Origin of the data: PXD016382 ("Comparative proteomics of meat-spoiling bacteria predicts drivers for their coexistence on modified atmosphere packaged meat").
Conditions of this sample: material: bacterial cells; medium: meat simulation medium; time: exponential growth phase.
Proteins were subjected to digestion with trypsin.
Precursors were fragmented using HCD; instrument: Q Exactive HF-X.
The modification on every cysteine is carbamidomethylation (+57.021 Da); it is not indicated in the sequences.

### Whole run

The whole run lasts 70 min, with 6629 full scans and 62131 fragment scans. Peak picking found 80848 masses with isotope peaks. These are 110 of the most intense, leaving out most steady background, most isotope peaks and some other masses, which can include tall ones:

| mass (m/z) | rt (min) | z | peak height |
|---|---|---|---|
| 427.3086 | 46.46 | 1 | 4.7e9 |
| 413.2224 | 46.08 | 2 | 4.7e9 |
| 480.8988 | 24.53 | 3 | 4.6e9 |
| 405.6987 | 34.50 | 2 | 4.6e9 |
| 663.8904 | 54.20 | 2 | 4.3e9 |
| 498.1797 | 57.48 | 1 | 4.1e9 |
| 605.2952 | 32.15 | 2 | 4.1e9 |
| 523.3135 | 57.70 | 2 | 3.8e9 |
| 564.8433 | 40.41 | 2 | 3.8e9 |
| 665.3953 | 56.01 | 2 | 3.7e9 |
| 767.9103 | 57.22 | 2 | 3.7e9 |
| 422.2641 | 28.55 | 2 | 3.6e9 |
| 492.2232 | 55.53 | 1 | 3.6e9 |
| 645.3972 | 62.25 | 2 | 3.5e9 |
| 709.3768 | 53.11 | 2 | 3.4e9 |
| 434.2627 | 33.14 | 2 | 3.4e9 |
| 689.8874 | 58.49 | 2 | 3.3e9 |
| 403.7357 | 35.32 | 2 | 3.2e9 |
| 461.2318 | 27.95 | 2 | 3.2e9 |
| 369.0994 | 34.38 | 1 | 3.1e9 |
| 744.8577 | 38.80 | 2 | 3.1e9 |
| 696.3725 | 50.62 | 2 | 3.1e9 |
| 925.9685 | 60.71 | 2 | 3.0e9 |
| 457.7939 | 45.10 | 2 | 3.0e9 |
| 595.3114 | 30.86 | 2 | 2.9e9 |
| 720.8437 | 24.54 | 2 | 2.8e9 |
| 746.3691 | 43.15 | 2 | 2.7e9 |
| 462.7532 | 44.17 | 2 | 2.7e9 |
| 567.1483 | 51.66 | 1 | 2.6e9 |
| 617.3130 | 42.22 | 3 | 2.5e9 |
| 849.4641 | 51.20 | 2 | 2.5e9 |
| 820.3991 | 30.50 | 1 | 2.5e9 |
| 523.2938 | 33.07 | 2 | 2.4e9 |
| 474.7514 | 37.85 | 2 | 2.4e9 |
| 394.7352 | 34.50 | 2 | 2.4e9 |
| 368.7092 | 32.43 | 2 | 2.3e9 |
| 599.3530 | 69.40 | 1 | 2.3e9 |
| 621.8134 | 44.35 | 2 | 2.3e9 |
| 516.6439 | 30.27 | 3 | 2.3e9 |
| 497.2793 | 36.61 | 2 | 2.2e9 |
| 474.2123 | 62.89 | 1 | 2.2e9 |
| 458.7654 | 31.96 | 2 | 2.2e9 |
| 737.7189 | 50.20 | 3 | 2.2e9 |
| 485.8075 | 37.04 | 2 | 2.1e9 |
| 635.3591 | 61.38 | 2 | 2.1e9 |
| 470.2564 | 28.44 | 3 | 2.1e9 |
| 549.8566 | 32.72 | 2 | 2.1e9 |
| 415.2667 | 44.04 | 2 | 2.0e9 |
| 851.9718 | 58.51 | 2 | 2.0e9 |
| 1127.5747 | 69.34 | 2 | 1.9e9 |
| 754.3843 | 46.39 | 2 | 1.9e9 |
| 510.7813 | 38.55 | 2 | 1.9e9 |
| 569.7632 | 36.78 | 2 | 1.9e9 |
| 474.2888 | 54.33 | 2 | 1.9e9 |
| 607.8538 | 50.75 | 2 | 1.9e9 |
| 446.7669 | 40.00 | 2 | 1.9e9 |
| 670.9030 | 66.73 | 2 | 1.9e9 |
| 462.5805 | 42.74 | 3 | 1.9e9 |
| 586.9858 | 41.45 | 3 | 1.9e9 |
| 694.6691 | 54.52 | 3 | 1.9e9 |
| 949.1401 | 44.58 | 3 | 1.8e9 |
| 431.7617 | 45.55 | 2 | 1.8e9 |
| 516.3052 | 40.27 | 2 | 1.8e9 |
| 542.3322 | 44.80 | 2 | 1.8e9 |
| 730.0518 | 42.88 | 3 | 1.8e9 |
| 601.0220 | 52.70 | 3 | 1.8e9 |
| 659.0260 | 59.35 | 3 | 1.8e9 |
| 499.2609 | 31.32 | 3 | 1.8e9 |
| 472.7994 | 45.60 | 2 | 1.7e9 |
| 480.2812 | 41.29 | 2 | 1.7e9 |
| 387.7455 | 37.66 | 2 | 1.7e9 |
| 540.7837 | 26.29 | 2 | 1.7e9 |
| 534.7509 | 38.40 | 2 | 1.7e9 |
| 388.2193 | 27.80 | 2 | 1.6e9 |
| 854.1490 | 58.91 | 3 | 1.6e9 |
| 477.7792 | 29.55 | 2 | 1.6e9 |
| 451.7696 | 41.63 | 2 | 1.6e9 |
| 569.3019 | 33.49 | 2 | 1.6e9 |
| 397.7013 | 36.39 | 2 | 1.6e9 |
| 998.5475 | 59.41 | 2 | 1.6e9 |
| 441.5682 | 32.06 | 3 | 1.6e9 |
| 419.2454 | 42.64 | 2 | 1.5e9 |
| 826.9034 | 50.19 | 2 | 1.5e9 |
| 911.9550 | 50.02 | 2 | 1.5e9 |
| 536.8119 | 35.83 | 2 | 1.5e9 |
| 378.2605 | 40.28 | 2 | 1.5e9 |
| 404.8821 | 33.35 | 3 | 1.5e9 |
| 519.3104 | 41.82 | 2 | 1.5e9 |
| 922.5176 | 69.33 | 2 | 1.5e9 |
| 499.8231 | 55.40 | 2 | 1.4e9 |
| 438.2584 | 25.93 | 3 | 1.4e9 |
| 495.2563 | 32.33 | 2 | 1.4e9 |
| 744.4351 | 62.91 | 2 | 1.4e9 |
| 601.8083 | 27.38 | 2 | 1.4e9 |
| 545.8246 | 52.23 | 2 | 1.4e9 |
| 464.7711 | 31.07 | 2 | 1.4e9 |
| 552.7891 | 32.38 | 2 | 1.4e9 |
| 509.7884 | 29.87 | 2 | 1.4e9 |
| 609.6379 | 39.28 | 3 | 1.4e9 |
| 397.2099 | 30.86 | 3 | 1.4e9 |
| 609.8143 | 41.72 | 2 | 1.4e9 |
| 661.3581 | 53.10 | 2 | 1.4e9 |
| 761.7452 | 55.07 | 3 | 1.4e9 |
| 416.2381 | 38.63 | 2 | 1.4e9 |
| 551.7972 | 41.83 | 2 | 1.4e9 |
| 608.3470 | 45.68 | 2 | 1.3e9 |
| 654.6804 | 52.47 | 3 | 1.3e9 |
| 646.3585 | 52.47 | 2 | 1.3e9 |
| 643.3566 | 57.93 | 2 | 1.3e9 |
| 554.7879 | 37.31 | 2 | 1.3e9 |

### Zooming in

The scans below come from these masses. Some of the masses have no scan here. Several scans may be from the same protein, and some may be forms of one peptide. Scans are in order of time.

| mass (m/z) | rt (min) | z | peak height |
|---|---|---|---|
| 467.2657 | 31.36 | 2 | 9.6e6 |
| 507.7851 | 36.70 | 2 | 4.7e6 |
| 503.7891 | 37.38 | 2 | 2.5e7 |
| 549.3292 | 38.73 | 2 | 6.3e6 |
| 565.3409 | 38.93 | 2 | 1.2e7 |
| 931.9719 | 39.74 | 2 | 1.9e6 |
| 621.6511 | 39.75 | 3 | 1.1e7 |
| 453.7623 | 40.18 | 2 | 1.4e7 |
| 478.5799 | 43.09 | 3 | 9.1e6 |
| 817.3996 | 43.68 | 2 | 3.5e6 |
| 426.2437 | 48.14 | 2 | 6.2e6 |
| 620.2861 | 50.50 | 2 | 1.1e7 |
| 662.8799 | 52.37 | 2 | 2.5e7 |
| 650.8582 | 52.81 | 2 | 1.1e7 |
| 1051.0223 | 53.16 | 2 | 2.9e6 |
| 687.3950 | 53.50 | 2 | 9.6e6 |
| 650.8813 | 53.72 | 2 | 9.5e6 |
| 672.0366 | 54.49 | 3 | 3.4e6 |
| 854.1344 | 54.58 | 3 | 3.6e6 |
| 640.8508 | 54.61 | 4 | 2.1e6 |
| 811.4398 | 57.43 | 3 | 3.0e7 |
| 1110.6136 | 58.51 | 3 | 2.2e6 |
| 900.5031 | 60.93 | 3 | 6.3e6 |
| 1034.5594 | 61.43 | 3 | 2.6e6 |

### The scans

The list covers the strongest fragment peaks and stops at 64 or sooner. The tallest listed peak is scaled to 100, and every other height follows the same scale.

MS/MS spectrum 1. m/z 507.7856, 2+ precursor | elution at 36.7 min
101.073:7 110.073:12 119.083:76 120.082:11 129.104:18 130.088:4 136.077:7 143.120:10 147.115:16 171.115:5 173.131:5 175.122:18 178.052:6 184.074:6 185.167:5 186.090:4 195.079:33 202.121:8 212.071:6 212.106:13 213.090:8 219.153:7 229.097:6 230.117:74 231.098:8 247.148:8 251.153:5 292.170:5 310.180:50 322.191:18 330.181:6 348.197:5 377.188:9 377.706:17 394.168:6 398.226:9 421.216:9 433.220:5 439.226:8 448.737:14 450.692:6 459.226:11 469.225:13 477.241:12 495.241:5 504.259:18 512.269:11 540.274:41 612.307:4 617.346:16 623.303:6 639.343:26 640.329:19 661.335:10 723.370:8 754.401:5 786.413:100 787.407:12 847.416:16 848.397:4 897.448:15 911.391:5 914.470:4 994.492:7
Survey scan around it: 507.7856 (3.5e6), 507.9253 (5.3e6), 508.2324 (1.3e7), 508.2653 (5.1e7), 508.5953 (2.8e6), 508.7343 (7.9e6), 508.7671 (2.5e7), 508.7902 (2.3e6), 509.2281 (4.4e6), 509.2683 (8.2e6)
Peptide call: LFHLAGSNR (confidence 0.90)
Source protein: Class I SAM-dependent rRNA methyltransferase (RAK27_01130, A0AAW9JY28)
Fragment ions: 110.073 -> immonium H; 120.082 -> immonium F; 175.122 -> y1; 247.148 -> b4-H2O++; 377.706 -> y7++; 398.226 -> b3; 433.220 -> y4; 504.259 -> y5; 617.346 -> y6; 754.401 -> y7
Probably co-isolated: TQFVTEYK [z=2] - 147.115 -> y1; 230.117 -> b2; 310.180 -> y2; 377.188 -> b3; 439.226 -> y3; 540.274 -> y4; 639.343 -> y5; 786.413 -> y6; 914.470 -> y7

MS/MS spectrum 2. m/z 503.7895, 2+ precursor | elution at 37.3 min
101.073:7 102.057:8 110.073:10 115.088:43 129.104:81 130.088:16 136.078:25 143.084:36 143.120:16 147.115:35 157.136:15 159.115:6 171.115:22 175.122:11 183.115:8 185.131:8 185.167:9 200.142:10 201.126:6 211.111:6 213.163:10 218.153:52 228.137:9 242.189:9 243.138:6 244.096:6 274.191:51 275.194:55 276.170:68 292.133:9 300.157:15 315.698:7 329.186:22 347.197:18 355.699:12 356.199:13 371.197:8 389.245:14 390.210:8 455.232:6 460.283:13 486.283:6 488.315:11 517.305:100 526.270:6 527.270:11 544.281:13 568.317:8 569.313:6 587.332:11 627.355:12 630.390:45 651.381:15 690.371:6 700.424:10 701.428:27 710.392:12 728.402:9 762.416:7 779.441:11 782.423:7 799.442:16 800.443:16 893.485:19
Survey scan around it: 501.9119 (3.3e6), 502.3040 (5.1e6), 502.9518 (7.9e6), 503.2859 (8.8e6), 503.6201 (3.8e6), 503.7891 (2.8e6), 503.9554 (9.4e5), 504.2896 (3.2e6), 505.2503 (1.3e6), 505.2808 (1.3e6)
Peptide call: INQYVLEK (confidence 0.99)
Source protein: Aminotransferase (RAK27_17660, A0AAW9K716)
Fragment ions: 101.073 -> immonium Q; 102.057 -> immonium E; 129.104 -> y1-H2O; 130.088 -> y1-NH3; 136.078 -> immonium Y; 147.115 -> y1; 200.142 -> a2; 211.111 -> b2-NH3; 228.137 -> b2; 356.199 -> b3; 389.245 -> y3; 488.315 -> y4; 651.381 -> y5; 762.416 -> y6-NH3; 779.441 -> y6; 893.485 -> y7

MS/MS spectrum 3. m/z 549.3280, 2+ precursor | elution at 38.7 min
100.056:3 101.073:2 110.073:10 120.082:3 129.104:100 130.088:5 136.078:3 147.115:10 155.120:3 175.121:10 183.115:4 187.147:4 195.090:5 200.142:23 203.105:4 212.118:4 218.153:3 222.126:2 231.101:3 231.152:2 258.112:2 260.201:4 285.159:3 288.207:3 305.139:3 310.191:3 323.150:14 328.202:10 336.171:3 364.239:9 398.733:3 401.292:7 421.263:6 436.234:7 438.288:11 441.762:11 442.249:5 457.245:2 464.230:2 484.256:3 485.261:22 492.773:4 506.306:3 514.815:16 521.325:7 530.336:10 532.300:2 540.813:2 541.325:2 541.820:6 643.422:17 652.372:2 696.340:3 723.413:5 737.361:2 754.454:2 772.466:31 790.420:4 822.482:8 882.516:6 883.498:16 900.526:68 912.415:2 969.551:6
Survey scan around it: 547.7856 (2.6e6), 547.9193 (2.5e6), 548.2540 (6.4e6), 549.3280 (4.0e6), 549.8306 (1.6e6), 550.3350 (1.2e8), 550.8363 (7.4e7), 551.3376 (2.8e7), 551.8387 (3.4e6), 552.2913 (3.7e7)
Peptide call: KFVASAYLAK (confidence 0.90)
Source protein: Class I SAM-dependent rRNA methyltransferase (RAK27_01130, A0AAW9JY28)
Fragment ions: 120.082 -> immonium F; 129.104 -> y1-H2O; 130.088 -> y1-NH3; 136.078 -> immonium Y; 147.115 -> y1; 200.142 -> y2-H2O; 218.153 -> y2; 540.813 -> precursor-NH3++; 652.372 -> y6; 723.413 -> y7; 822.482 -> y8; 969.551 -> y9

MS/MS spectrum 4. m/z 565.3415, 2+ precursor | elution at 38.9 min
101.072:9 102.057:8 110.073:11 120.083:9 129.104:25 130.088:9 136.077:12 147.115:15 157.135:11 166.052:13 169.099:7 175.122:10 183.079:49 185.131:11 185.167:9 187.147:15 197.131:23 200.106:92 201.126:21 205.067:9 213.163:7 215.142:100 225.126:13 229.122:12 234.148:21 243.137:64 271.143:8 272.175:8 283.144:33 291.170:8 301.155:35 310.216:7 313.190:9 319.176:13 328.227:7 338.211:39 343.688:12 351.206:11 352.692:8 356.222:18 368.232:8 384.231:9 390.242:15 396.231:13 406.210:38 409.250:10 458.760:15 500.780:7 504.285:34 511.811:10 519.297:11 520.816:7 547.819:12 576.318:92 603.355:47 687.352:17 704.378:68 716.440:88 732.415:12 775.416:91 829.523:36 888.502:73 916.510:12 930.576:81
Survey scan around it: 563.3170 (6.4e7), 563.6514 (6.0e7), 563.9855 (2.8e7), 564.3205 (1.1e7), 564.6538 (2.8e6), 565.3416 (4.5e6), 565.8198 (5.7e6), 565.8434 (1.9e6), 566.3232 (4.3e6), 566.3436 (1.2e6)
Peptide call: AQTILVNGVSK (confidence 0.99)
Source protein: Aminotransferase (RAK27_17660, A0AAW9K716)
Fragment ions: 101.072 -> immonium Q; 129.104 -> y1-H2O; 130.088 -> y1-NH3; 147.115 -> y1; 183.079 -> b2-NH3; 200.106 -> b2; 234.148 -> y2; 271.143 -> internal VNG; 283.144 -> b3-H2O; 301.155 -> b3; 310.216 -> internal TIL-H2O; 328.227 -> internal TIL; 384.231 -> internal LVNG; 390.242 -> y4; 396.231 -> b4-H2O; 504.285 -> y5; 520.816 -> y10-H2O++; 603.355 -> y6; 716.440 -> y7; 829.523 -> y8; 930.576 -> y9

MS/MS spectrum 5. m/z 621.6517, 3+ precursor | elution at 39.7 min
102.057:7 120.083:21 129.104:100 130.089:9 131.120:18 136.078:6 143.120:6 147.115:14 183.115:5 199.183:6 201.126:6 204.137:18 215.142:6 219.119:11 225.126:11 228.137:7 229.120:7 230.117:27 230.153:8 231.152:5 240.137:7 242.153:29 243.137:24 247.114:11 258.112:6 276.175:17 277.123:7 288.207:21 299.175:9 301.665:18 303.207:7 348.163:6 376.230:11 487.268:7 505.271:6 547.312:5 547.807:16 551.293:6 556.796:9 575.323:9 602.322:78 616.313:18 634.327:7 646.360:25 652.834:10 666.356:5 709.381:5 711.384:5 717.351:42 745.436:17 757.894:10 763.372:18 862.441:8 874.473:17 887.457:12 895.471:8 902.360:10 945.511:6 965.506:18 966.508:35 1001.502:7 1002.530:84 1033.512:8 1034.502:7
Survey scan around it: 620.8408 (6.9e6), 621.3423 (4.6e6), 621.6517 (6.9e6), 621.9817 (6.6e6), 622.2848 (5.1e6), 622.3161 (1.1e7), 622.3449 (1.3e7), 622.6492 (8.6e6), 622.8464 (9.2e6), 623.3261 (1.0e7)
Peptide call: TKEQFEVNGIDPETQK (confidence 0.99)
Source protein: Class I SAM-dependent rRNA methyltransferase (RAK27_01130, A0AAW9JY28)
Fragment ions: 102.057 -> immonium E; 120.083 -> immonium F; 129.104 -> y1-H2O; 130.089 -> y1-NH3; 147.115 -> y1; 230.153 -> b2; 301.665 -> y5++; 505.271 -> y4; 602.322 -> y5; 616.313 -> b5-H2O; 634.327 -> b5; 717.351 -> y6; 763.372 -> b6; 862.441 -> b7; 887.457 -> y8; 1001.502 -> y9; 1033.512 -> b9
Probably co-isolated: LQGAEVAATDLR [z=2] - 242.153 -> b2; 288.207 -> y2; 299.175 -> b3; 575.323 -> y5; 646.360 -> y6; 874.473 -> y8; 945.511 -> y9; 1002.530 -> y10

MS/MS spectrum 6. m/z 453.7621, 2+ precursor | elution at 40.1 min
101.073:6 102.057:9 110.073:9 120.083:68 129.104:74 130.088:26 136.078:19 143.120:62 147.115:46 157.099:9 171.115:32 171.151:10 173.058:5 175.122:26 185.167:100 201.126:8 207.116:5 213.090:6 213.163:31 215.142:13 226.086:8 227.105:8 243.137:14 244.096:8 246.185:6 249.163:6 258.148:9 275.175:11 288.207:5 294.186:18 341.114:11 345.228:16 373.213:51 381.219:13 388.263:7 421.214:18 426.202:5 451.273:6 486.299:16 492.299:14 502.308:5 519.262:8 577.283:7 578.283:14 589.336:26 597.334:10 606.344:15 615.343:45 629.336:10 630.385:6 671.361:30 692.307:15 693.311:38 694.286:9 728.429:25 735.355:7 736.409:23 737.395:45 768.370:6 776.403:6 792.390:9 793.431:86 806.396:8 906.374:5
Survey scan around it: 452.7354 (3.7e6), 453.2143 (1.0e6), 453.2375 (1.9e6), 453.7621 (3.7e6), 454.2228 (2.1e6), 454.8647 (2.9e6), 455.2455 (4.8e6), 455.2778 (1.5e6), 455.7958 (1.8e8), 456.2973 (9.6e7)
Peptide call: IGYALGNAK (confidence 0.95)
Source protein: Aminotransferase (RAK27_17660, A0AAW9K716)
Fragment ions: 129.104 -> y1-H2O; 130.088 -> y1-NH3; 136.078 -> immonium Y; 143.120 -> a2; 147.115 -> y1; 171.115 -> b2; 201.126 -> y2-NH3; 502.308 -> y5; 671.361 -> b7-H2O; 736.409 -> y7; 776.403 -> y8-NH3; 793.431 -> y8

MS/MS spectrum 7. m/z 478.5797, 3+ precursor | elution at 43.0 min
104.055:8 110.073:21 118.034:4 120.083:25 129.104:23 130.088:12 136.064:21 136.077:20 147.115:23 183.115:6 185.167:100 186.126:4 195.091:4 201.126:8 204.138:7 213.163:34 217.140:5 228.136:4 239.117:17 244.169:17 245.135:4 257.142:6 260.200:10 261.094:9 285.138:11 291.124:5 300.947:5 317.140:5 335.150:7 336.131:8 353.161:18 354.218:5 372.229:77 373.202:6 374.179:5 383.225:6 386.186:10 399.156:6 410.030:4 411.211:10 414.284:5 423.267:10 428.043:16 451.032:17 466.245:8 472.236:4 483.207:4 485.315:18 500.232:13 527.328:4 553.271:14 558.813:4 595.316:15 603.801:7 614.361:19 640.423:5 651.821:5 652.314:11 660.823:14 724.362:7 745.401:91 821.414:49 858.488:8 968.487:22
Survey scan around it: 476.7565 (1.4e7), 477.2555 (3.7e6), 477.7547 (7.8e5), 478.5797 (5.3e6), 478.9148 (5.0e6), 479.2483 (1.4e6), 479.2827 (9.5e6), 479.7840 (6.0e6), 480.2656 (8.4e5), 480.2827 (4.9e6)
Peptide call: INTHFPEGDYLK (confidence 0.99)
Source protein: Class I SAM-dependent rRNA methyltransferase (RAK27_01130, A0AAW9JY28)
Fragment ions: 110.073 -> immonium H; 120.083 -> immonium F; 129.104 -> y1-H2O; 130.088 -> y1-NH3; 136.077 -> immonium Y; 147.115 -> y1; 228.136 -> b2; 260.200 -> y2; 335.150 -> internal NTH-H2O; 353.161 -> internal NTH; 386.186 -> internal THF; 399.156 -> internal PEGD; 411.211 -> y7++; 423.267 -> y3; 466.245 -> b4; 500.232 -> internal NTHF; 553.271 -> y9++; 595.316 -> y5; 603.801 -> y10++; 651.821 -> y11-H2O++; 652.314 -> y11-NH3++; 660.823 -> y11++; 724.362 -> y6; 821.414 -> y7; 968.487 -> y8
Probably co-isolated: VIMEIPAGK [z=2] - 204.138 -> y2; 213.163 -> b2; 372.229 -> y4; 485.315 -> y5; 614.361 -> y6; 745.401 -> y7; 858.488 -> y8

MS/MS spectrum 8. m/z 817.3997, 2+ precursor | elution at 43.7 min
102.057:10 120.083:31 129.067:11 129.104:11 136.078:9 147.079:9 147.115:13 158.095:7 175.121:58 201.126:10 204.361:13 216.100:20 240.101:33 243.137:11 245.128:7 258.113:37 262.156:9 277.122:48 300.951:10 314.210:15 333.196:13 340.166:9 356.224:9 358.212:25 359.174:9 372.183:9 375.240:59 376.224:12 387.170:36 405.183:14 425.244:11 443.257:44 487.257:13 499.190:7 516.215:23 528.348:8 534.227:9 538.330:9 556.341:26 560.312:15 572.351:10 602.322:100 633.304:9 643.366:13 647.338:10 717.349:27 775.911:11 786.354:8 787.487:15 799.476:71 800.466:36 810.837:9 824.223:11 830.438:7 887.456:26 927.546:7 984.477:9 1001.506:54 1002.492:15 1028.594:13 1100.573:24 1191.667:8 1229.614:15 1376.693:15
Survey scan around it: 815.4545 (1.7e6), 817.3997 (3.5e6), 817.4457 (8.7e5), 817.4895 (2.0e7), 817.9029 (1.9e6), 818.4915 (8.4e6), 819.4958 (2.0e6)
Relative to scan 5, this peptide measures about 229.15 Da lighter. Recurring here: scan 5's y1, y5, y6, y8 and y9. Shifted by that mass: that scan's b5 to 405.183 (b3 here), b6 to 534.227 (b4 here), b7 to 633.304 (b5 here).
Peptide call: EQFEVNGIDPETQK (confidence 0.99)
Source protein: Class I SAM-dependent rRNA methyltransferase (RAK27_01130, A0AAW9JY28)
Fragment ions: 102.057 -> a1; 120.083 -> immonium F; 129.104 -> y1-H2O; 147.115 -> y1; 240.101 -> b2-H2O; 258.113 -> b2; 277.122 -> internal FE; 358.212 -> y3-H2O; 376.224 -> y3; 387.170 -> b3-H2O; 405.183 -> b3; 487.257 -> y4-H2O; 516.215 -> b4-H2O; 534.227 -> b4; 602.322 -> y5; 633.304 -> b5; 717.349 -> y6; 786.354 -> b7-H2O; 830.438 -> y7; 887.456 -> y8; 984.477 -> y9-NH3; 1001.506 -> y9; 1100.573 -> y10; 1229.614 -> y11; 1376.693 -> y12

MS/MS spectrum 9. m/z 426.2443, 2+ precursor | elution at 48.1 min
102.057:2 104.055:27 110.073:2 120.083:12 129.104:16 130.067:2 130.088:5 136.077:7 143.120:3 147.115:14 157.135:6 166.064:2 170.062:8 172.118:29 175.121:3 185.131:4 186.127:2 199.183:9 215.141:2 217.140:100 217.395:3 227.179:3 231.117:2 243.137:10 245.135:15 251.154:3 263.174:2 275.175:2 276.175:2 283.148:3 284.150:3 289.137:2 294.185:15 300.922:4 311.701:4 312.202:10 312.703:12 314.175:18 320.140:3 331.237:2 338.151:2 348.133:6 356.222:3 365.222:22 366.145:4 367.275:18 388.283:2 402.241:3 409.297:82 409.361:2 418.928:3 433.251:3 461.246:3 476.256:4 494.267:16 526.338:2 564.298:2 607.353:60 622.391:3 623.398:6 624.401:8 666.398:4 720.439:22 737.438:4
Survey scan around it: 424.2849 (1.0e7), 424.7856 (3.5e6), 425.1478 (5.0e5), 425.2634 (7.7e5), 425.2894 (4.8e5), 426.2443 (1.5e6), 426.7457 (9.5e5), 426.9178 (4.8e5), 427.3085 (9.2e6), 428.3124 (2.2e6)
Peptide call: MIIEAFK (confidence 0.99)
Source protein: Class I SAM-dependent rRNA methyltransferase (RAK27_01130, A0AAW9JY28)
Fragment ions: 102.057 -> immonium E; 104.055 -> immonium M; 120.083 -> immonium F; 129.104 -> y1-H2O; 130.088 -> y1-NH3; 147.115 -> y1; 199.183 -> internal II-CO; 215.141 -> internal IE-CO; 217.140 -> a2; 227.179 -> internal II; 243.137 -> internal IE; 245.135 -> b2; 276.175 -> y2-H2O; 294.185 -> y2; 314.175 -> internal IEA; 356.222 -> internal IIE; 365.222 -> y3; 461.246 -> internal IEAF; 476.256 -> y4-H2O; 494.267 -> y4; 607.353 -> y5; 720.439 -> y6

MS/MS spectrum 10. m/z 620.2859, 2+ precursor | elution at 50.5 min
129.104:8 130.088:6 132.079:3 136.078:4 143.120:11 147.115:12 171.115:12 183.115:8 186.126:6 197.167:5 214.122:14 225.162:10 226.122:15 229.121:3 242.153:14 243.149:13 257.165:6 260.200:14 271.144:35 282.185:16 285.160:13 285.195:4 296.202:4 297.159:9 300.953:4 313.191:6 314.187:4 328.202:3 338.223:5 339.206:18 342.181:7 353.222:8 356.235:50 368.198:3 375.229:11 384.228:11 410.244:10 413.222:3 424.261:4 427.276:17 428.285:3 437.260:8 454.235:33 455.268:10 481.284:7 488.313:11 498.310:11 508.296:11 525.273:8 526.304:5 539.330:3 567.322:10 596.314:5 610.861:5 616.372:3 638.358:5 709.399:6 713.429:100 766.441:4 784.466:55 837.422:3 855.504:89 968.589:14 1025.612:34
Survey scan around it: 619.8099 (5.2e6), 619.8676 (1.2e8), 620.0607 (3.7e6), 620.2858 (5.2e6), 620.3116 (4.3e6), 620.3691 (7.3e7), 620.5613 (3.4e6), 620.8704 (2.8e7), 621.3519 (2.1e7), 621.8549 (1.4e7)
Peptide call: NCQFDWLEK (confidence 0.90)
Source protein: Class I SAM-dependent rRNA methyltransferase (RAK27_01130, A0AAW9JY28)
Fragment ions: 130.088 -> y1-NH3; 147.115 -> y1; 837.422 -> y6

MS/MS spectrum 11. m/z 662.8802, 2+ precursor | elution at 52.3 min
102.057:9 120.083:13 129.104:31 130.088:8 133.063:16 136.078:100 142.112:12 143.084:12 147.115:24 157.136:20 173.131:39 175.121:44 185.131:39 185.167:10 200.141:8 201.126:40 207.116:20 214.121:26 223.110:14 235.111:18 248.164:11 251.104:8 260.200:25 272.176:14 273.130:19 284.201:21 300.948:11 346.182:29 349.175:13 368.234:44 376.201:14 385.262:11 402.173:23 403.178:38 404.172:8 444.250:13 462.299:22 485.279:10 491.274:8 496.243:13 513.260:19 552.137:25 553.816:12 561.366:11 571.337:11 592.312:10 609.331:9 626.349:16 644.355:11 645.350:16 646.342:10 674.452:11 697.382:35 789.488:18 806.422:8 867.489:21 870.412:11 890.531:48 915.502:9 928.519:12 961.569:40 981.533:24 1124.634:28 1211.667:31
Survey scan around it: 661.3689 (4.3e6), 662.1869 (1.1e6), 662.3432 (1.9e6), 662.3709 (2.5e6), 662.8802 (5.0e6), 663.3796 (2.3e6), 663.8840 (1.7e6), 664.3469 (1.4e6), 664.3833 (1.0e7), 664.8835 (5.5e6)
Peptide call: ISYATDLVTLTK (confidence 0.99)
Source protein: Aminotransferase (RAK27_17660, A0AAW9K716)
Fragment ions: 129.104 -> y1-H2O; 130.088 -> y1-NH3; 136.078 -> immonium Y; 147.115 -> y1; 173.131 -> a2; 201.126 -> b2; 248.164 -> y2; 346.182 -> b3-H2O; 462.299 -> y4; 553.816 -> y10-H2O++; 561.366 -> y5; 674.452 -> y6; 789.488 -> y7; 890.531 -> y8; 961.569 -> y9; 1124.634 -> y10; 1211.667 -> y11

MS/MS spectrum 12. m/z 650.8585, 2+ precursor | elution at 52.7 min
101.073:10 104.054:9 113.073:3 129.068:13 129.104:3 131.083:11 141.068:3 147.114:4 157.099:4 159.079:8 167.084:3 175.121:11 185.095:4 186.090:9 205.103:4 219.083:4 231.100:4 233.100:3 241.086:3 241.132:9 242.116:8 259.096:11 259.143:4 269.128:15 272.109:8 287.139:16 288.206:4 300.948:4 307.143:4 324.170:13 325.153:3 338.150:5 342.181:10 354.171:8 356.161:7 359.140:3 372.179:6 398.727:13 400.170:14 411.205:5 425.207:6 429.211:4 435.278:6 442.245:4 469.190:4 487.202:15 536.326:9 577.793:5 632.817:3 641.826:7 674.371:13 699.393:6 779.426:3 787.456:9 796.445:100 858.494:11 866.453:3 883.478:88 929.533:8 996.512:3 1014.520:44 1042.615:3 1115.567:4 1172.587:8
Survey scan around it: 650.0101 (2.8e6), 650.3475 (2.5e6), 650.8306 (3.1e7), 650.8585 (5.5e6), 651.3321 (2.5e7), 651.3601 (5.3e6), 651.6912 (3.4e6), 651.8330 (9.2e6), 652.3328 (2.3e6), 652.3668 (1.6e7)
Peptide call: EELAAIGNWAVK (confidence 0.90)
Source protein: Aminotransferase (RAK27_17660, A0AAW9K716)
Fragment ions: 129.104 -> y1-H2O; 147.114 -> y1; 231.100 -> a2; 241.086 -> b2-H2O; 259.096 -> b2; 354.171 -> b3-H2O; 372.179 -> b3; 425.207 -> b4-H2O; 674.371 -> y6; 787.456 -> y7; 858.494 -> y8; 929.533 -> y9; 1042.615 -> y10
Probably co-isolated: GAGTMSPYTFLR [z=2] - 129.068 -> b2; 175.121 -> y1; 186.090 -> b3; 287.139 -> b4; 288.206 -> y2; 435.278 -> y3; 536.326 -> y4; 699.393 -> y5; 796.445 -> y6; 883.478 -> y7; 1014.520 -> y8; 1115.567 -> y9; 1172.587 -> y10

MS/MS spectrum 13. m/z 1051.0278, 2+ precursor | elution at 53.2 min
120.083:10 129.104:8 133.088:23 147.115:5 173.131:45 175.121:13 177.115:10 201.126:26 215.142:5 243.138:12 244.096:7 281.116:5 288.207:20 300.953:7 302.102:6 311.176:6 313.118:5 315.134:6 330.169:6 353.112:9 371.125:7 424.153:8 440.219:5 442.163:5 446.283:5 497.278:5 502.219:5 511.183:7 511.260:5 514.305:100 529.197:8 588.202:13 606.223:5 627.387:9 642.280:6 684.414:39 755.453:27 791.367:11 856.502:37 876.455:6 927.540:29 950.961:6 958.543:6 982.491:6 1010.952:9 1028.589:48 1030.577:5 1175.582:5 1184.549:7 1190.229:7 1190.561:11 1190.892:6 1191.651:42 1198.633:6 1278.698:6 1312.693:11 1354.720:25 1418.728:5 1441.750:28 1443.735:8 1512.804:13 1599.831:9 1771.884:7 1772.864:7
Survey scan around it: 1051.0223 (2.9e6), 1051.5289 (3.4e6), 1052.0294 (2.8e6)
Peptide call: SIEN[Deamidated]GSASYYTATAGLPELR (confidence 0.98)
Source protein: Aminotransferase (RAK27_17660, A0AAW9K716)
Fragment ions: 173.131 -> a2; 175.121 -> y1; 201.126 -> b2; 215.142 -> internal IE-CO; 243.138 -> internal IE; 288.207 -> y2; 302.102 -> internal EN[Deamidated]G; 330.169 -> b3; 497.278 -> y4-NH3; 502.219 -> b5; 514.305 -> y4; 627.387 -> y5; 642.280 -> b7-H2O; 684.414 -> y6; 755.453 -> y7; 856.502 -> y8; 927.540 -> y9; 950.961 -> y18++; 1028.589 -> y10; 1191.651 -> y11; 1354.720 -> y12; 1441.750 -> y13; 1512.804 -> y14; 1599.831 -> y15; 1771.884 -> y17

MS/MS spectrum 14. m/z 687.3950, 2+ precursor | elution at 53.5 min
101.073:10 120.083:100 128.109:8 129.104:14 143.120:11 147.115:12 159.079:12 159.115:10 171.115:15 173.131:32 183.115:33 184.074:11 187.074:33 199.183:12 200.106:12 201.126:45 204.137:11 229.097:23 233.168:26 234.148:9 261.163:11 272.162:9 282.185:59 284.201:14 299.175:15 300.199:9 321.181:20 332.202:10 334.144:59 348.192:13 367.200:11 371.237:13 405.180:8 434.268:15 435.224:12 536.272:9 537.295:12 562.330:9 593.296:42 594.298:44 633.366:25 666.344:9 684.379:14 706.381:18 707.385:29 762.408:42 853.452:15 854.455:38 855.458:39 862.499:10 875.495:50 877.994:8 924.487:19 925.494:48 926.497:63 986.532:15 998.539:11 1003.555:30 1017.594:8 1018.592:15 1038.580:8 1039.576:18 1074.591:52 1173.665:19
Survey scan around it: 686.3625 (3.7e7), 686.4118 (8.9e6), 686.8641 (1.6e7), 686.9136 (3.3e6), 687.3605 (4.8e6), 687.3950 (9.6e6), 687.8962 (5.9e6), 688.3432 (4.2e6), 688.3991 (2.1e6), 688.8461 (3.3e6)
Peptide call: VTVAQLEAQLSSK (confidence 0.99)
Source protein: Aminotransferase (RAK27_17660, A0AAW9K716)
Fragment ions: 101.073 -> immonium Q; 129.104 -> y1-H2O; 147.115 -> y1; 173.131 -> a2; 183.115 -> b2-H2O; 201.126 -> b2; 234.148 -> y2; 272.162 -> internal TVA; 282.185 -> b3-H2O; 299.175 -> internal VAQ; 300.199 -> b3; 321.181 -> y3; 371.237 -> b4; 434.268 -> y4; 562.330 -> y5; 633.366 -> y6; 762.408 -> y7; 875.495 -> y8; 986.532 -> y9-NH3; 1003.555 -> y9; 1074.591 -> y10; 1173.665 -> y11
Probably co-isolated: GEFIAFIGTSGSGK [z=2] - 187.074 -> b2; 204.137 -> y2; 334.144 -> b3; 348.192 -> y4; 435.224 -> y5; 536.272 -> y6; 593.296 -> y7; 706.381 -> y8; 853.452 -> y9; 924.487 -> y10

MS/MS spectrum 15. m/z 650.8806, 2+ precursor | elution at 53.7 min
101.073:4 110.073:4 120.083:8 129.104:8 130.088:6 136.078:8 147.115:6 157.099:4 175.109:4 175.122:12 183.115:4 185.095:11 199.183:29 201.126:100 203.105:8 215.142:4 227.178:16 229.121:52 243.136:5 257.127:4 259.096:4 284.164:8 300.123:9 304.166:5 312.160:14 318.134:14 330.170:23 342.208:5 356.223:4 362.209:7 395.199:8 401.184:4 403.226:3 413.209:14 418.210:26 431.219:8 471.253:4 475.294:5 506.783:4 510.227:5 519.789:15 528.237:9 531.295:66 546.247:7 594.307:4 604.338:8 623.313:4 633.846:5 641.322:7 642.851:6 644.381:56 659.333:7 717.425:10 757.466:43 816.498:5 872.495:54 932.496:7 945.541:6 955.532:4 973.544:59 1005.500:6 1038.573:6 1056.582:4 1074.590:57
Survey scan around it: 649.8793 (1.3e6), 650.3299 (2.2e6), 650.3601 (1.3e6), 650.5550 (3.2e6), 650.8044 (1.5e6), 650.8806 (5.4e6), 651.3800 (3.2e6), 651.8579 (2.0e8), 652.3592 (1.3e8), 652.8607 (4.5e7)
Peptide call: LLEEVIEITNK (confidence 0.90)
Source protein: Class I SAM-dependent rRNA methyltransferase (RAK27_01130, A0AAW9JY28)
Fragment ions: 129.104 -> y1-H2O; 130.088 -> y1-NH3; 147.115 -> y1; 199.183 -> a2; 227.178 -> b2; 356.223 -> b3; 362.209 -> y3; 475.294 -> y4; 604.338 -> y5; 717.425 -> y6; 816.498 -> y7; 945.541 -> y8; 1056.582 -> y9-H2O; 1074.590 -> y9
Probably co-isolated: DLTTDLIINER [z=2] - 175.122 -> y1; 229.121 -> b2; 304.166 -> y2; 330.170 -> b3; 418.210 -> y3; 431.219 -> b4; 531.295 -> y4; 546.247 -> b5; 644.381 -> y5; 659.333 -> b6; 757.466 -> y6; 872.495 -> y7; 973.544 -> y8

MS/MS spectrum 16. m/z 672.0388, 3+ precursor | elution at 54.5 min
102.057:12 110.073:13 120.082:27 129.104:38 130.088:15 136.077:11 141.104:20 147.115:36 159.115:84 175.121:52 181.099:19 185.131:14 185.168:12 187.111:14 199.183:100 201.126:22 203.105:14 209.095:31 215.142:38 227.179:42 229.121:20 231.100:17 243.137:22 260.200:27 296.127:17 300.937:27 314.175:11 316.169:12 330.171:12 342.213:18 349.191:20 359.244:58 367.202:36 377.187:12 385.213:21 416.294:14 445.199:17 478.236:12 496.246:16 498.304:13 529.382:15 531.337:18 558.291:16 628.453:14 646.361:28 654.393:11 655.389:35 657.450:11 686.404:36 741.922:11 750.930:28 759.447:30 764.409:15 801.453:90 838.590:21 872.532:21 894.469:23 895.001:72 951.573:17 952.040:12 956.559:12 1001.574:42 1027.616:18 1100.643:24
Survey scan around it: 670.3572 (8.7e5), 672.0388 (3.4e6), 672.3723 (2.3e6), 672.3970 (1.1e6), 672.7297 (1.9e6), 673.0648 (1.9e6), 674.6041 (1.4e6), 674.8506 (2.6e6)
Peptide call: EPSVTEGTLVELIDQQKK (confidence 0.99)
Source protein: Class I SAM-dependent rRNA methyltransferase (RAK27_01130, A0AAW9JY28)
Fragment ions: 102.057 -> a1; 129.104 -> y1-H2O; 130.088 -> y1-NH3; 147.115 -> y1; 209.095 -> b2-H2O; 296.127 -> b3-H2O; 330.171 -> internal VTE; 385.213 -> internal PSVT; 496.246 -> b5-H2O; 531.337 -> y4; 646.361 -> y5; 686.404 -> y12++; 741.922 -> y13-H2O++; 750.930 -> y13++; 759.447 -> y6; 801.453 -> y14++; 872.532 -> y7; 1001.574 -> y8; 1100.643 -> y9
Probably co-isolated: ILTEEYEGKNPLVIGVLK [z=3] - 227.179 -> b2; 260.200 -> y2; 416.294 -> y4; 529.382 -> y5; 628.453 -> y6; 838.590 -> y8

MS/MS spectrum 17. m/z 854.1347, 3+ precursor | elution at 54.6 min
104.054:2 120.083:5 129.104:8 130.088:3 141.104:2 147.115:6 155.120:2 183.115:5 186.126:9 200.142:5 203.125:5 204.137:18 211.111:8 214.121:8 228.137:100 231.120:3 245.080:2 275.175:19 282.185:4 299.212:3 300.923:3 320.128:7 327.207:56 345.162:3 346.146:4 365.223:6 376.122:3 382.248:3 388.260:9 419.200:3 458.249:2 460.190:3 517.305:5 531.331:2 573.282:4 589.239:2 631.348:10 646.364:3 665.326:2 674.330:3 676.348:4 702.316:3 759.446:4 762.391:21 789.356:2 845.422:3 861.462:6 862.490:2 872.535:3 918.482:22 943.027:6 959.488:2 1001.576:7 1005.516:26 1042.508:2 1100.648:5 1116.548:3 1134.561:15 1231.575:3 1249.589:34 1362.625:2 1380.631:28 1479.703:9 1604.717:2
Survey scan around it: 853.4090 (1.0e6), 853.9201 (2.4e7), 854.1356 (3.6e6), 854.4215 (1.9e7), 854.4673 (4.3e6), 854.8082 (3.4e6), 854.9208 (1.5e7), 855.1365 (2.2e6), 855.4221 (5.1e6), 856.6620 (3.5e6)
Relative to scan 16, the neutral mass is about 546.29 Da heavier. The peaks in common include that scan's y1, y4, y5, y6, y7, y8 and y9.
Peptide call: GDFVKEPSVTEGTLVELIDQQKK (confidence 0.90)
Source protein: Class I SAM-dependent rRNA methyltransferase (RAK27_01130, A0AAW9JY28)
Fragment ions: 120.083 -> immonium F; 129.104 -> y1-H2O; 130.088 -> y1-NH3; 147.115 -> y1; 320.128 -> b3; 419.200 -> b4; 531.331 -> y4; 646.364 -> y5; 665.326 -> b13-H2O++; 674.330 -> b13++; 676.348 -> b6; 759.446 -> y6; 872.535 -> y7; 943.027 -> y17++; 959.488 -> b9; 1001.576 -> y8; 1100.648 -> y9
Probably co-isolated: INVMDESGVMNELAGK [z=2] - 204.137 -> y2; 228.137 -> b2; 275.175 -> y3; 327.207 -> b3; 388.260 -> y4; 458.249 -> b4; 517.305 -> y5; 573.282 -> b5; 631.348 -> y6; 762.391 -> y7; 789.356 -> b7; 861.462 -> y8; 918.482 -> y9; 1005.516 -> y10; 1134.561 -> y11; 1249.589 -> y12; 1380.631 -> y13; 1479.703 -> y14

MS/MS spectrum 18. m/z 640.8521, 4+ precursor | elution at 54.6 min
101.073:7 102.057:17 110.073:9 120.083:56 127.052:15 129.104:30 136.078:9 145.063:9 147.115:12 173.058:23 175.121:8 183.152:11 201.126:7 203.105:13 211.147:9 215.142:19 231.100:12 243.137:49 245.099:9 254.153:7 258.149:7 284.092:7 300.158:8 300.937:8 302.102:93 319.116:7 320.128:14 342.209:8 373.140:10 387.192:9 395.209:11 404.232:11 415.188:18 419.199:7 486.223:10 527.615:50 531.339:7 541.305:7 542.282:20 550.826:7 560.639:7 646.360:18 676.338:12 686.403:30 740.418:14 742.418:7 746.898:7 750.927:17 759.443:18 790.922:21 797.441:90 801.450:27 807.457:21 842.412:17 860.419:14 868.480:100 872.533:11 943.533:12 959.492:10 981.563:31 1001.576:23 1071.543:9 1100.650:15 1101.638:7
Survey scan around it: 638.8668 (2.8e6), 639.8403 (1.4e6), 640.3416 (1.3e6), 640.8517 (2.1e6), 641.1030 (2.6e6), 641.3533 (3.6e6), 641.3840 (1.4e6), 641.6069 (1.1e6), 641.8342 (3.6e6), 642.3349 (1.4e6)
Same neutral mass as scan 17, at another charge and at about the same time. Recurring here: scan 17's b6, b9, y1, y5, y6, y7, y8 and y9.
Peptide call: GDFVKEPSVTEGTLVELIDQQKK (confidence 0.99)
Source protein: Class I SAM-dependent rRNA methyltransferase (RAK27_01130, A0AAW9JY28)
Fragment ions: 101.073 -> immonium Q; 102.057 -> immonium E; 120.083 -> immonium F; 129.104 -> y1-H2O; 145.063 -> a2; 147.115 -> y1; 173.058 -> b2; 320.128 -> b3; 342.209 -> internal LVE; 387.192 -> internal VTEG; 419.199 -> b4; 550.826 -> y9++; 646.360 -> y5; 676.338 -> b6; 686.403 -> y12++; 742.418 -> y6-NH3; 750.927 -> y13++; 759.443 -> y6; 801.450 -> y14++; 842.412 -> b8-H2O; 860.419 -> b8; 872.533 -> y7; 959.492 -> b9; 1001.576 -> y8; 1100.650 -> y9

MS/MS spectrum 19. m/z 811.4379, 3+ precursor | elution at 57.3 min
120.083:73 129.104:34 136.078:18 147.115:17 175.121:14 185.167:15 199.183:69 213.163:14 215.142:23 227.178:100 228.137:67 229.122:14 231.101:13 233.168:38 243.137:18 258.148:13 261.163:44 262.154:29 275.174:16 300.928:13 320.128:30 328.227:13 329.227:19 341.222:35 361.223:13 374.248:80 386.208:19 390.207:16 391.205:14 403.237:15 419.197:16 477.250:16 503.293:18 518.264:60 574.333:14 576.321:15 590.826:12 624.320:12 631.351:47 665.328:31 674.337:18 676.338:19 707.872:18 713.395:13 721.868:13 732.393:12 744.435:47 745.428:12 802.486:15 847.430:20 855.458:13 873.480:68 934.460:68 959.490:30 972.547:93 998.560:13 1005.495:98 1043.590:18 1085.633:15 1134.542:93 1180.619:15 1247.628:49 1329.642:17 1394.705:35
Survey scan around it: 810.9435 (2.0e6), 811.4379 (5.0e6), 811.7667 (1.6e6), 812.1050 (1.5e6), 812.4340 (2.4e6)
Relative to scan 18, this peptide measures about 128.09 Da lighter. The peaks in common include scan 18's b3, b4, b6, b9 and y1. Shifted by that mass: scan 18's y5 to 518.264 (y4 here), y6 to 631.351 (y5 here), y7 to 744.435 (y6 here), y8 to 873.480 (y7 here), y9 to 972.547 (y8 here).
Peptide call: GDFVKEPSVTEGTLVELIDQQK (confidence 0.99)
Source protein: Class I SAM-dependent rRNA methyltransferase (RAK27_01130, A0AAW9JY28)
Fragment ions: 120.083 -> immonium F; 129.104 -> y1-H2O; 147.115 -> y1; 258.148 -> y2-NH3; 275.174 -> y2; 320.128 -> b3; 386.208 -> y3-NH3; 391.205 -> a4; 403.237 -> y3; 419.197 -> b4; 518.264 -> y4; 631.351 -> y5; 665.328 -> b13-H2O++; 674.337 -> b13++; 676.338 -> b6; 721.868 -> b14-H2O++; 744.435 -> y6; 873.480 -> y7; 959.490 -> b9; 972.547 -> y8; 1085.633 -> y9; 1329.642 -> b13-H2O
Probably co-isolated: ILFLEASDEELVSR [z=2] - 175.121 -> y1; 227.178 -> b2; 262.154 -> y2; 361.223 -> y3; 374.248 -> b3; 732.393 -> y6; 847.430 -> y7; 934.460 -> y8; 1005.495 -> y9; 1134.542 -> y10; 1247.628 -> y11; 1394.705 -> y12

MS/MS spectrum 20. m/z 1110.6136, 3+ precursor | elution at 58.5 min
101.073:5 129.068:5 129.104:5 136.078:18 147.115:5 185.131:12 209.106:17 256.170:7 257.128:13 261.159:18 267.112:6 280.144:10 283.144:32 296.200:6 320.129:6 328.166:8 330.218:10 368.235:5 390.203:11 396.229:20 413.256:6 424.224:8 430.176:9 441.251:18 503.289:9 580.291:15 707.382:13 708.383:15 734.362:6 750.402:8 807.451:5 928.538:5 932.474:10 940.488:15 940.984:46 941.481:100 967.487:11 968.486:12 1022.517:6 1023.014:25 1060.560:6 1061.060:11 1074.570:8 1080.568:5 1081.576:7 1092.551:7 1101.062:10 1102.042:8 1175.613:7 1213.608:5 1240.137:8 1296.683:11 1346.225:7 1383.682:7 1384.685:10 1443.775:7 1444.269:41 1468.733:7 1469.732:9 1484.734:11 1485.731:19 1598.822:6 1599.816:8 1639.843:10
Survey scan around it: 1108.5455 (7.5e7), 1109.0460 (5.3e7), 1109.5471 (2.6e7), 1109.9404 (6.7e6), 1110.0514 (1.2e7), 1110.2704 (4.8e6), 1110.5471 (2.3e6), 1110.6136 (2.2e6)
Peptide call: LAAGQPVVIETQPEN[Deamidated]DYKVTVAQLEAQLSSK as its M+2 isotope (confidence 0.30); alternatively LAAGQPVVIETQ[Deamidated]PENDYKVTVAQLEAQLSSK as its M+2 isotope (confidence 0.20); alternatively LAAGQPVVIETQPENDYKVTVAQ[Deamidated]LEAQLSSK as its M+2 isotope (confidence 0.10); alternatively LAAGQPVVIETQPENDYKVTVAQLEAQ[Deamidated]LSSK as its M+2 isotope (confidence 0.10); alternatively another sequence or form (confidence 0.30)
Source protein: Aminotransferase (RAK27_17660, A0AAW9K716), if the peptide is right
Fragment ions for the first candidate: 101.073 -> immonium Q; 129.104 -> y1-H2O; 136.078 -> immonium Y; 147.115 -> y1; 185.131 -> b2; 256.170 -> b3; 413.256 -> a5; 424.224 -> b5-NH3; 441.251 -> b5; 1061.060 -> y19++; 1175.613 -> y21++; 1240.137 -> y22++; 1296.683 -> y23++; 1346.225 -> y24++; 1444.269 -> y26++; 1598.822 -> y30-H2O++

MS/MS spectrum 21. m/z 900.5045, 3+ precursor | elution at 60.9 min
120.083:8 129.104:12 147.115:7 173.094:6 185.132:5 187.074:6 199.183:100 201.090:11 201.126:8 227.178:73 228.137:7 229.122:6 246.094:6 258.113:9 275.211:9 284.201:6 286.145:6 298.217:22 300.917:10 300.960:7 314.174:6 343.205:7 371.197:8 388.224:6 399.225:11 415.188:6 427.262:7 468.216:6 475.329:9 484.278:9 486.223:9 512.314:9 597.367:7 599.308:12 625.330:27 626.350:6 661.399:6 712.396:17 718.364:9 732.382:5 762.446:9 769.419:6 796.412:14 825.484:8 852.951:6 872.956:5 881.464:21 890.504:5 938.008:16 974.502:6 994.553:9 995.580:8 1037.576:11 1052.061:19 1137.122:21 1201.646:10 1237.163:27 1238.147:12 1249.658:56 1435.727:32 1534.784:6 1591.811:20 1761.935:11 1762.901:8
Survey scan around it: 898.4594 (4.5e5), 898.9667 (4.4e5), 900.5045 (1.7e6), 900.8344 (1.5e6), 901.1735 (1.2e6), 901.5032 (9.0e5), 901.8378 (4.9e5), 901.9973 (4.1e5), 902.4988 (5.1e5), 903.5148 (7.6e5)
Peptide call: LLAEGIDIIGLGVGEPDFQTADSIKK (confidence 0.99)
Source protein: Aminotransferase (RAK27_17660, A0AAW9K716)
Fragment ions: 120.083 -> immonium F; 129.104 -> y1-H2O; 147.115 -> y1; 173.094 -> internal TA; 185.132 -> internal LA; 187.074 -> internal EG; 199.183 -> a2; 201.090 -> internal AE; 201.126 -> internal SI; 227.178 -> b2; 228.137 -> internal GLG; 229.122 -> internal ID; 258.113 -> internal AEG; 275.211 -> y2; 284.201 -> internal IIG; 286.145 -> internal GID; 298.217 -> b3; 314.174 -> internal LAE; 371.197 -> internal LAEG; 415.188 -> internal EGID; 427.262 -> b4; 475.329 -> y4; 484.278 -> b5; 597.367 -> b6; 625.330 -> y11++; 661.399 -> y6; 712.396 -> b7; 718.364 -> y13++; 762.446 -> y7; 796.412 -> y15++; 825.484 -> b8; 852.951 -> y16++; 872.956 -> y17-NH3++; 881.464 -> y17++; 890.504 -> y8; 938.008 -> y18++; 994.553 -> y19++; 995.580 -> b10; 1037.576 -> y9; 1052.061 -> y20++; 1137.122 -> y22++; 1201.646 -> y23++; 1237.163 -> y24++; 1249.658 -> y11; 1435.727 -> y13; 1534.784 -> y14; 1591.811 -> y15; 1761.935 -> y17

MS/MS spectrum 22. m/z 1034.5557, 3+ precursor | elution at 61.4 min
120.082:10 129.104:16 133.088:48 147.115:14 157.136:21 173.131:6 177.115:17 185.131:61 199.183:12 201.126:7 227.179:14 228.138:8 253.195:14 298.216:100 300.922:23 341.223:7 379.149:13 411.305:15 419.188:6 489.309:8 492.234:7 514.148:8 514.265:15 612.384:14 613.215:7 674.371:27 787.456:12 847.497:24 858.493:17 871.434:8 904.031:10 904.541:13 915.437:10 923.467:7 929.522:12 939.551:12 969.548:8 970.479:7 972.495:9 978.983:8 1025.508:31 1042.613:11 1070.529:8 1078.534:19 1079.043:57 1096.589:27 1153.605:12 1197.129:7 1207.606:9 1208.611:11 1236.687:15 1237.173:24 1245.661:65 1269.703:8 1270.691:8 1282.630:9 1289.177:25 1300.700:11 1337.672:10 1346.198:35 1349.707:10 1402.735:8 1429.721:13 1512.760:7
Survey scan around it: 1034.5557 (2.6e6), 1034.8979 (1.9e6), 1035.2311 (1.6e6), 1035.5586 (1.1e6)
Compared with scan 12, the neutral mass is about 1800.94 Da heavier. The peaks in common include that scan's y1, y6, y7, y8, y9 and y10.
Peptide call: ALLLNSPSNPTGMIYTKEELAAIGNWAVK (confidence 0.90)
Source protein: Aminotransferase (RAK27_17660, A0AAW9K716)
Fragment ions: 129.104 -> y1-H2O; 147.115 -> y1; 157.136 -> a2; 185.131 -> b2; 199.183 -> internal LL-CO; 227.179 -> internal LL; 228.138 -> internal LN; 298.216 -> b3; 341.223 -> internal LLN; 411.305 -> b4; 612.384 -> b6; 674.371 -> y6; 787.456 -> y7; 858.493 -> y8; 929.522 -> y9; 1042.613 -> y10; 1096.589 -> y20++; 1153.605 -> y21++; 1197.129 -> y22++; 1245.661 -> y23++; 1289.177 -> y24++; 1300.700 -> y12; 1337.672 -> y25-NH3++; 1346.198 -> y25++; 1402.735 -> y26++

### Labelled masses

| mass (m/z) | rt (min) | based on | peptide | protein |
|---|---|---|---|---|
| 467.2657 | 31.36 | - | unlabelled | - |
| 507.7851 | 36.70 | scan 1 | LFHLAGSNR | Class I SAM-dependent rRNA methyltransferase (A0AAW9JY28) |
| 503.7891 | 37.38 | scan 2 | INQYVLEK | Aminotransferase (A0AAW9K716) |
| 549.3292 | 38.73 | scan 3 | KFVASAYLAK | Class I SAM-dependent rRNA methyltransferase (A0AAW9JY28) |
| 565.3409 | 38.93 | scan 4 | AQTILVNGVSK | Aminotransferase (A0AAW9K716) |
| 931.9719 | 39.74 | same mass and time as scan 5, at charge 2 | TKEQFEVNGIDPETQK | Class I SAM-dependent rRNA methyltransferase (A0AAW9JY28) |
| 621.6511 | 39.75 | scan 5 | TKEQFEVNGIDPETQK | Class I SAM-dependent rRNA methyltransferase (A0AAW9JY28) |
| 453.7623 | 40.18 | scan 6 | IGYALGNAK | Aminotransferase (A0AAW9K716) |
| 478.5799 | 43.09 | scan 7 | INTHFPEGDYLK | Class I SAM-dependent rRNA methyltransferase (A0AAW9JY28) |
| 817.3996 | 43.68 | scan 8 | EQFEVNGIDPETQK | Class I SAM-dependent rRNA methyltransferase (A0AAW9JY28) |
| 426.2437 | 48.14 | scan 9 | MIIEAFK | Class I SAM-dependent rRNA methyltransferase (A0AAW9JY28) |
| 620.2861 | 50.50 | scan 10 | NCQFDWLEK | Class I SAM-dependent rRNA methyltransferase (A0AAW9JY28) |
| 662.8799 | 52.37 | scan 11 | ISYATDLVTLTK | Aminotransferase (A0AAW9K716) |
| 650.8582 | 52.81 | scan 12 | EELAAIGNWAVK | Aminotransferase (A0AAW9K716) |
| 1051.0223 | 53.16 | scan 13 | SIEN[Deamidated]GSASYYTATAGLPELR | Aminotransferase (A0AAW9K716) |
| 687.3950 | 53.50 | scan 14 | VTVAQLEAQLSSK | Aminotransferase (A0AAW9K716) |
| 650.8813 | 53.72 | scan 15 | LLEEVIEITNK | Class I SAM-dependent rRNA methyltransferase (A0AAW9JY28) |
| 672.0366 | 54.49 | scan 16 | EPSVTEGTLVELIDQQKK | Class I SAM-dependent rRNA methyltransferase (A0AAW9JY28) |
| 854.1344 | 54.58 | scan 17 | GDFVKEPSVTEGTLVELIDQQKK | Class I SAM-dependent rRNA methyltransferase (A0AAW9JY28) |
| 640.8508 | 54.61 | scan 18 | GDFVKEPSVTEGTLVELIDQQKK | Class I SAM-dependent rRNA methyltransferase (A0AAW9JY28) |
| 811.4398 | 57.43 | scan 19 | GDFVKEPSVTEGTLVELIDQQK | Class I SAM-dependent rRNA methyltransferase (A0AAW9JY28) |
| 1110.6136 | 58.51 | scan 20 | LAAGQPVVIETQPEN[Deamidated]DYKVTVAQLEAQLSSK as its M+2 isotope (only a guess) | Aminotransferase (A0AAW9K716), if the peptide is right |
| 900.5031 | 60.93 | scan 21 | LLAEGIDIIGLGVGEPDFQTADSIKK | Aminotransferase (A0AAW9K716) |
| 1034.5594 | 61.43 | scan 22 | ALLLNSPSNPTGMIYTKEELAAIGNWAVK | Aminotransferase (A0AAW9K716) |

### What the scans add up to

- Scans 1, 3, 5, 7, 8, 9, 10, 15, 16, 17, 18 and 19: 11 peptides of Class I SAM-dependent rRNA methyltransferase (RAK27_01130, A0AAW9JY28). These scans cover residues 24-55, 80-88, 137-143, 255-270, 317-327, 357-365 and 374-385 of its 392 residues.
- Scans 2, 4, 6, 11, 12, 13, 14, 21 and 22: 9 peptides of Aminotransferase (RAK27_17660, A0AAW9K716). These scans cover residues 26-51, 56-75, 153-165, 168-196, 229-239, 248-256, 371-382 and 387-394 of its 397 residues. Scan 20 may belong here too.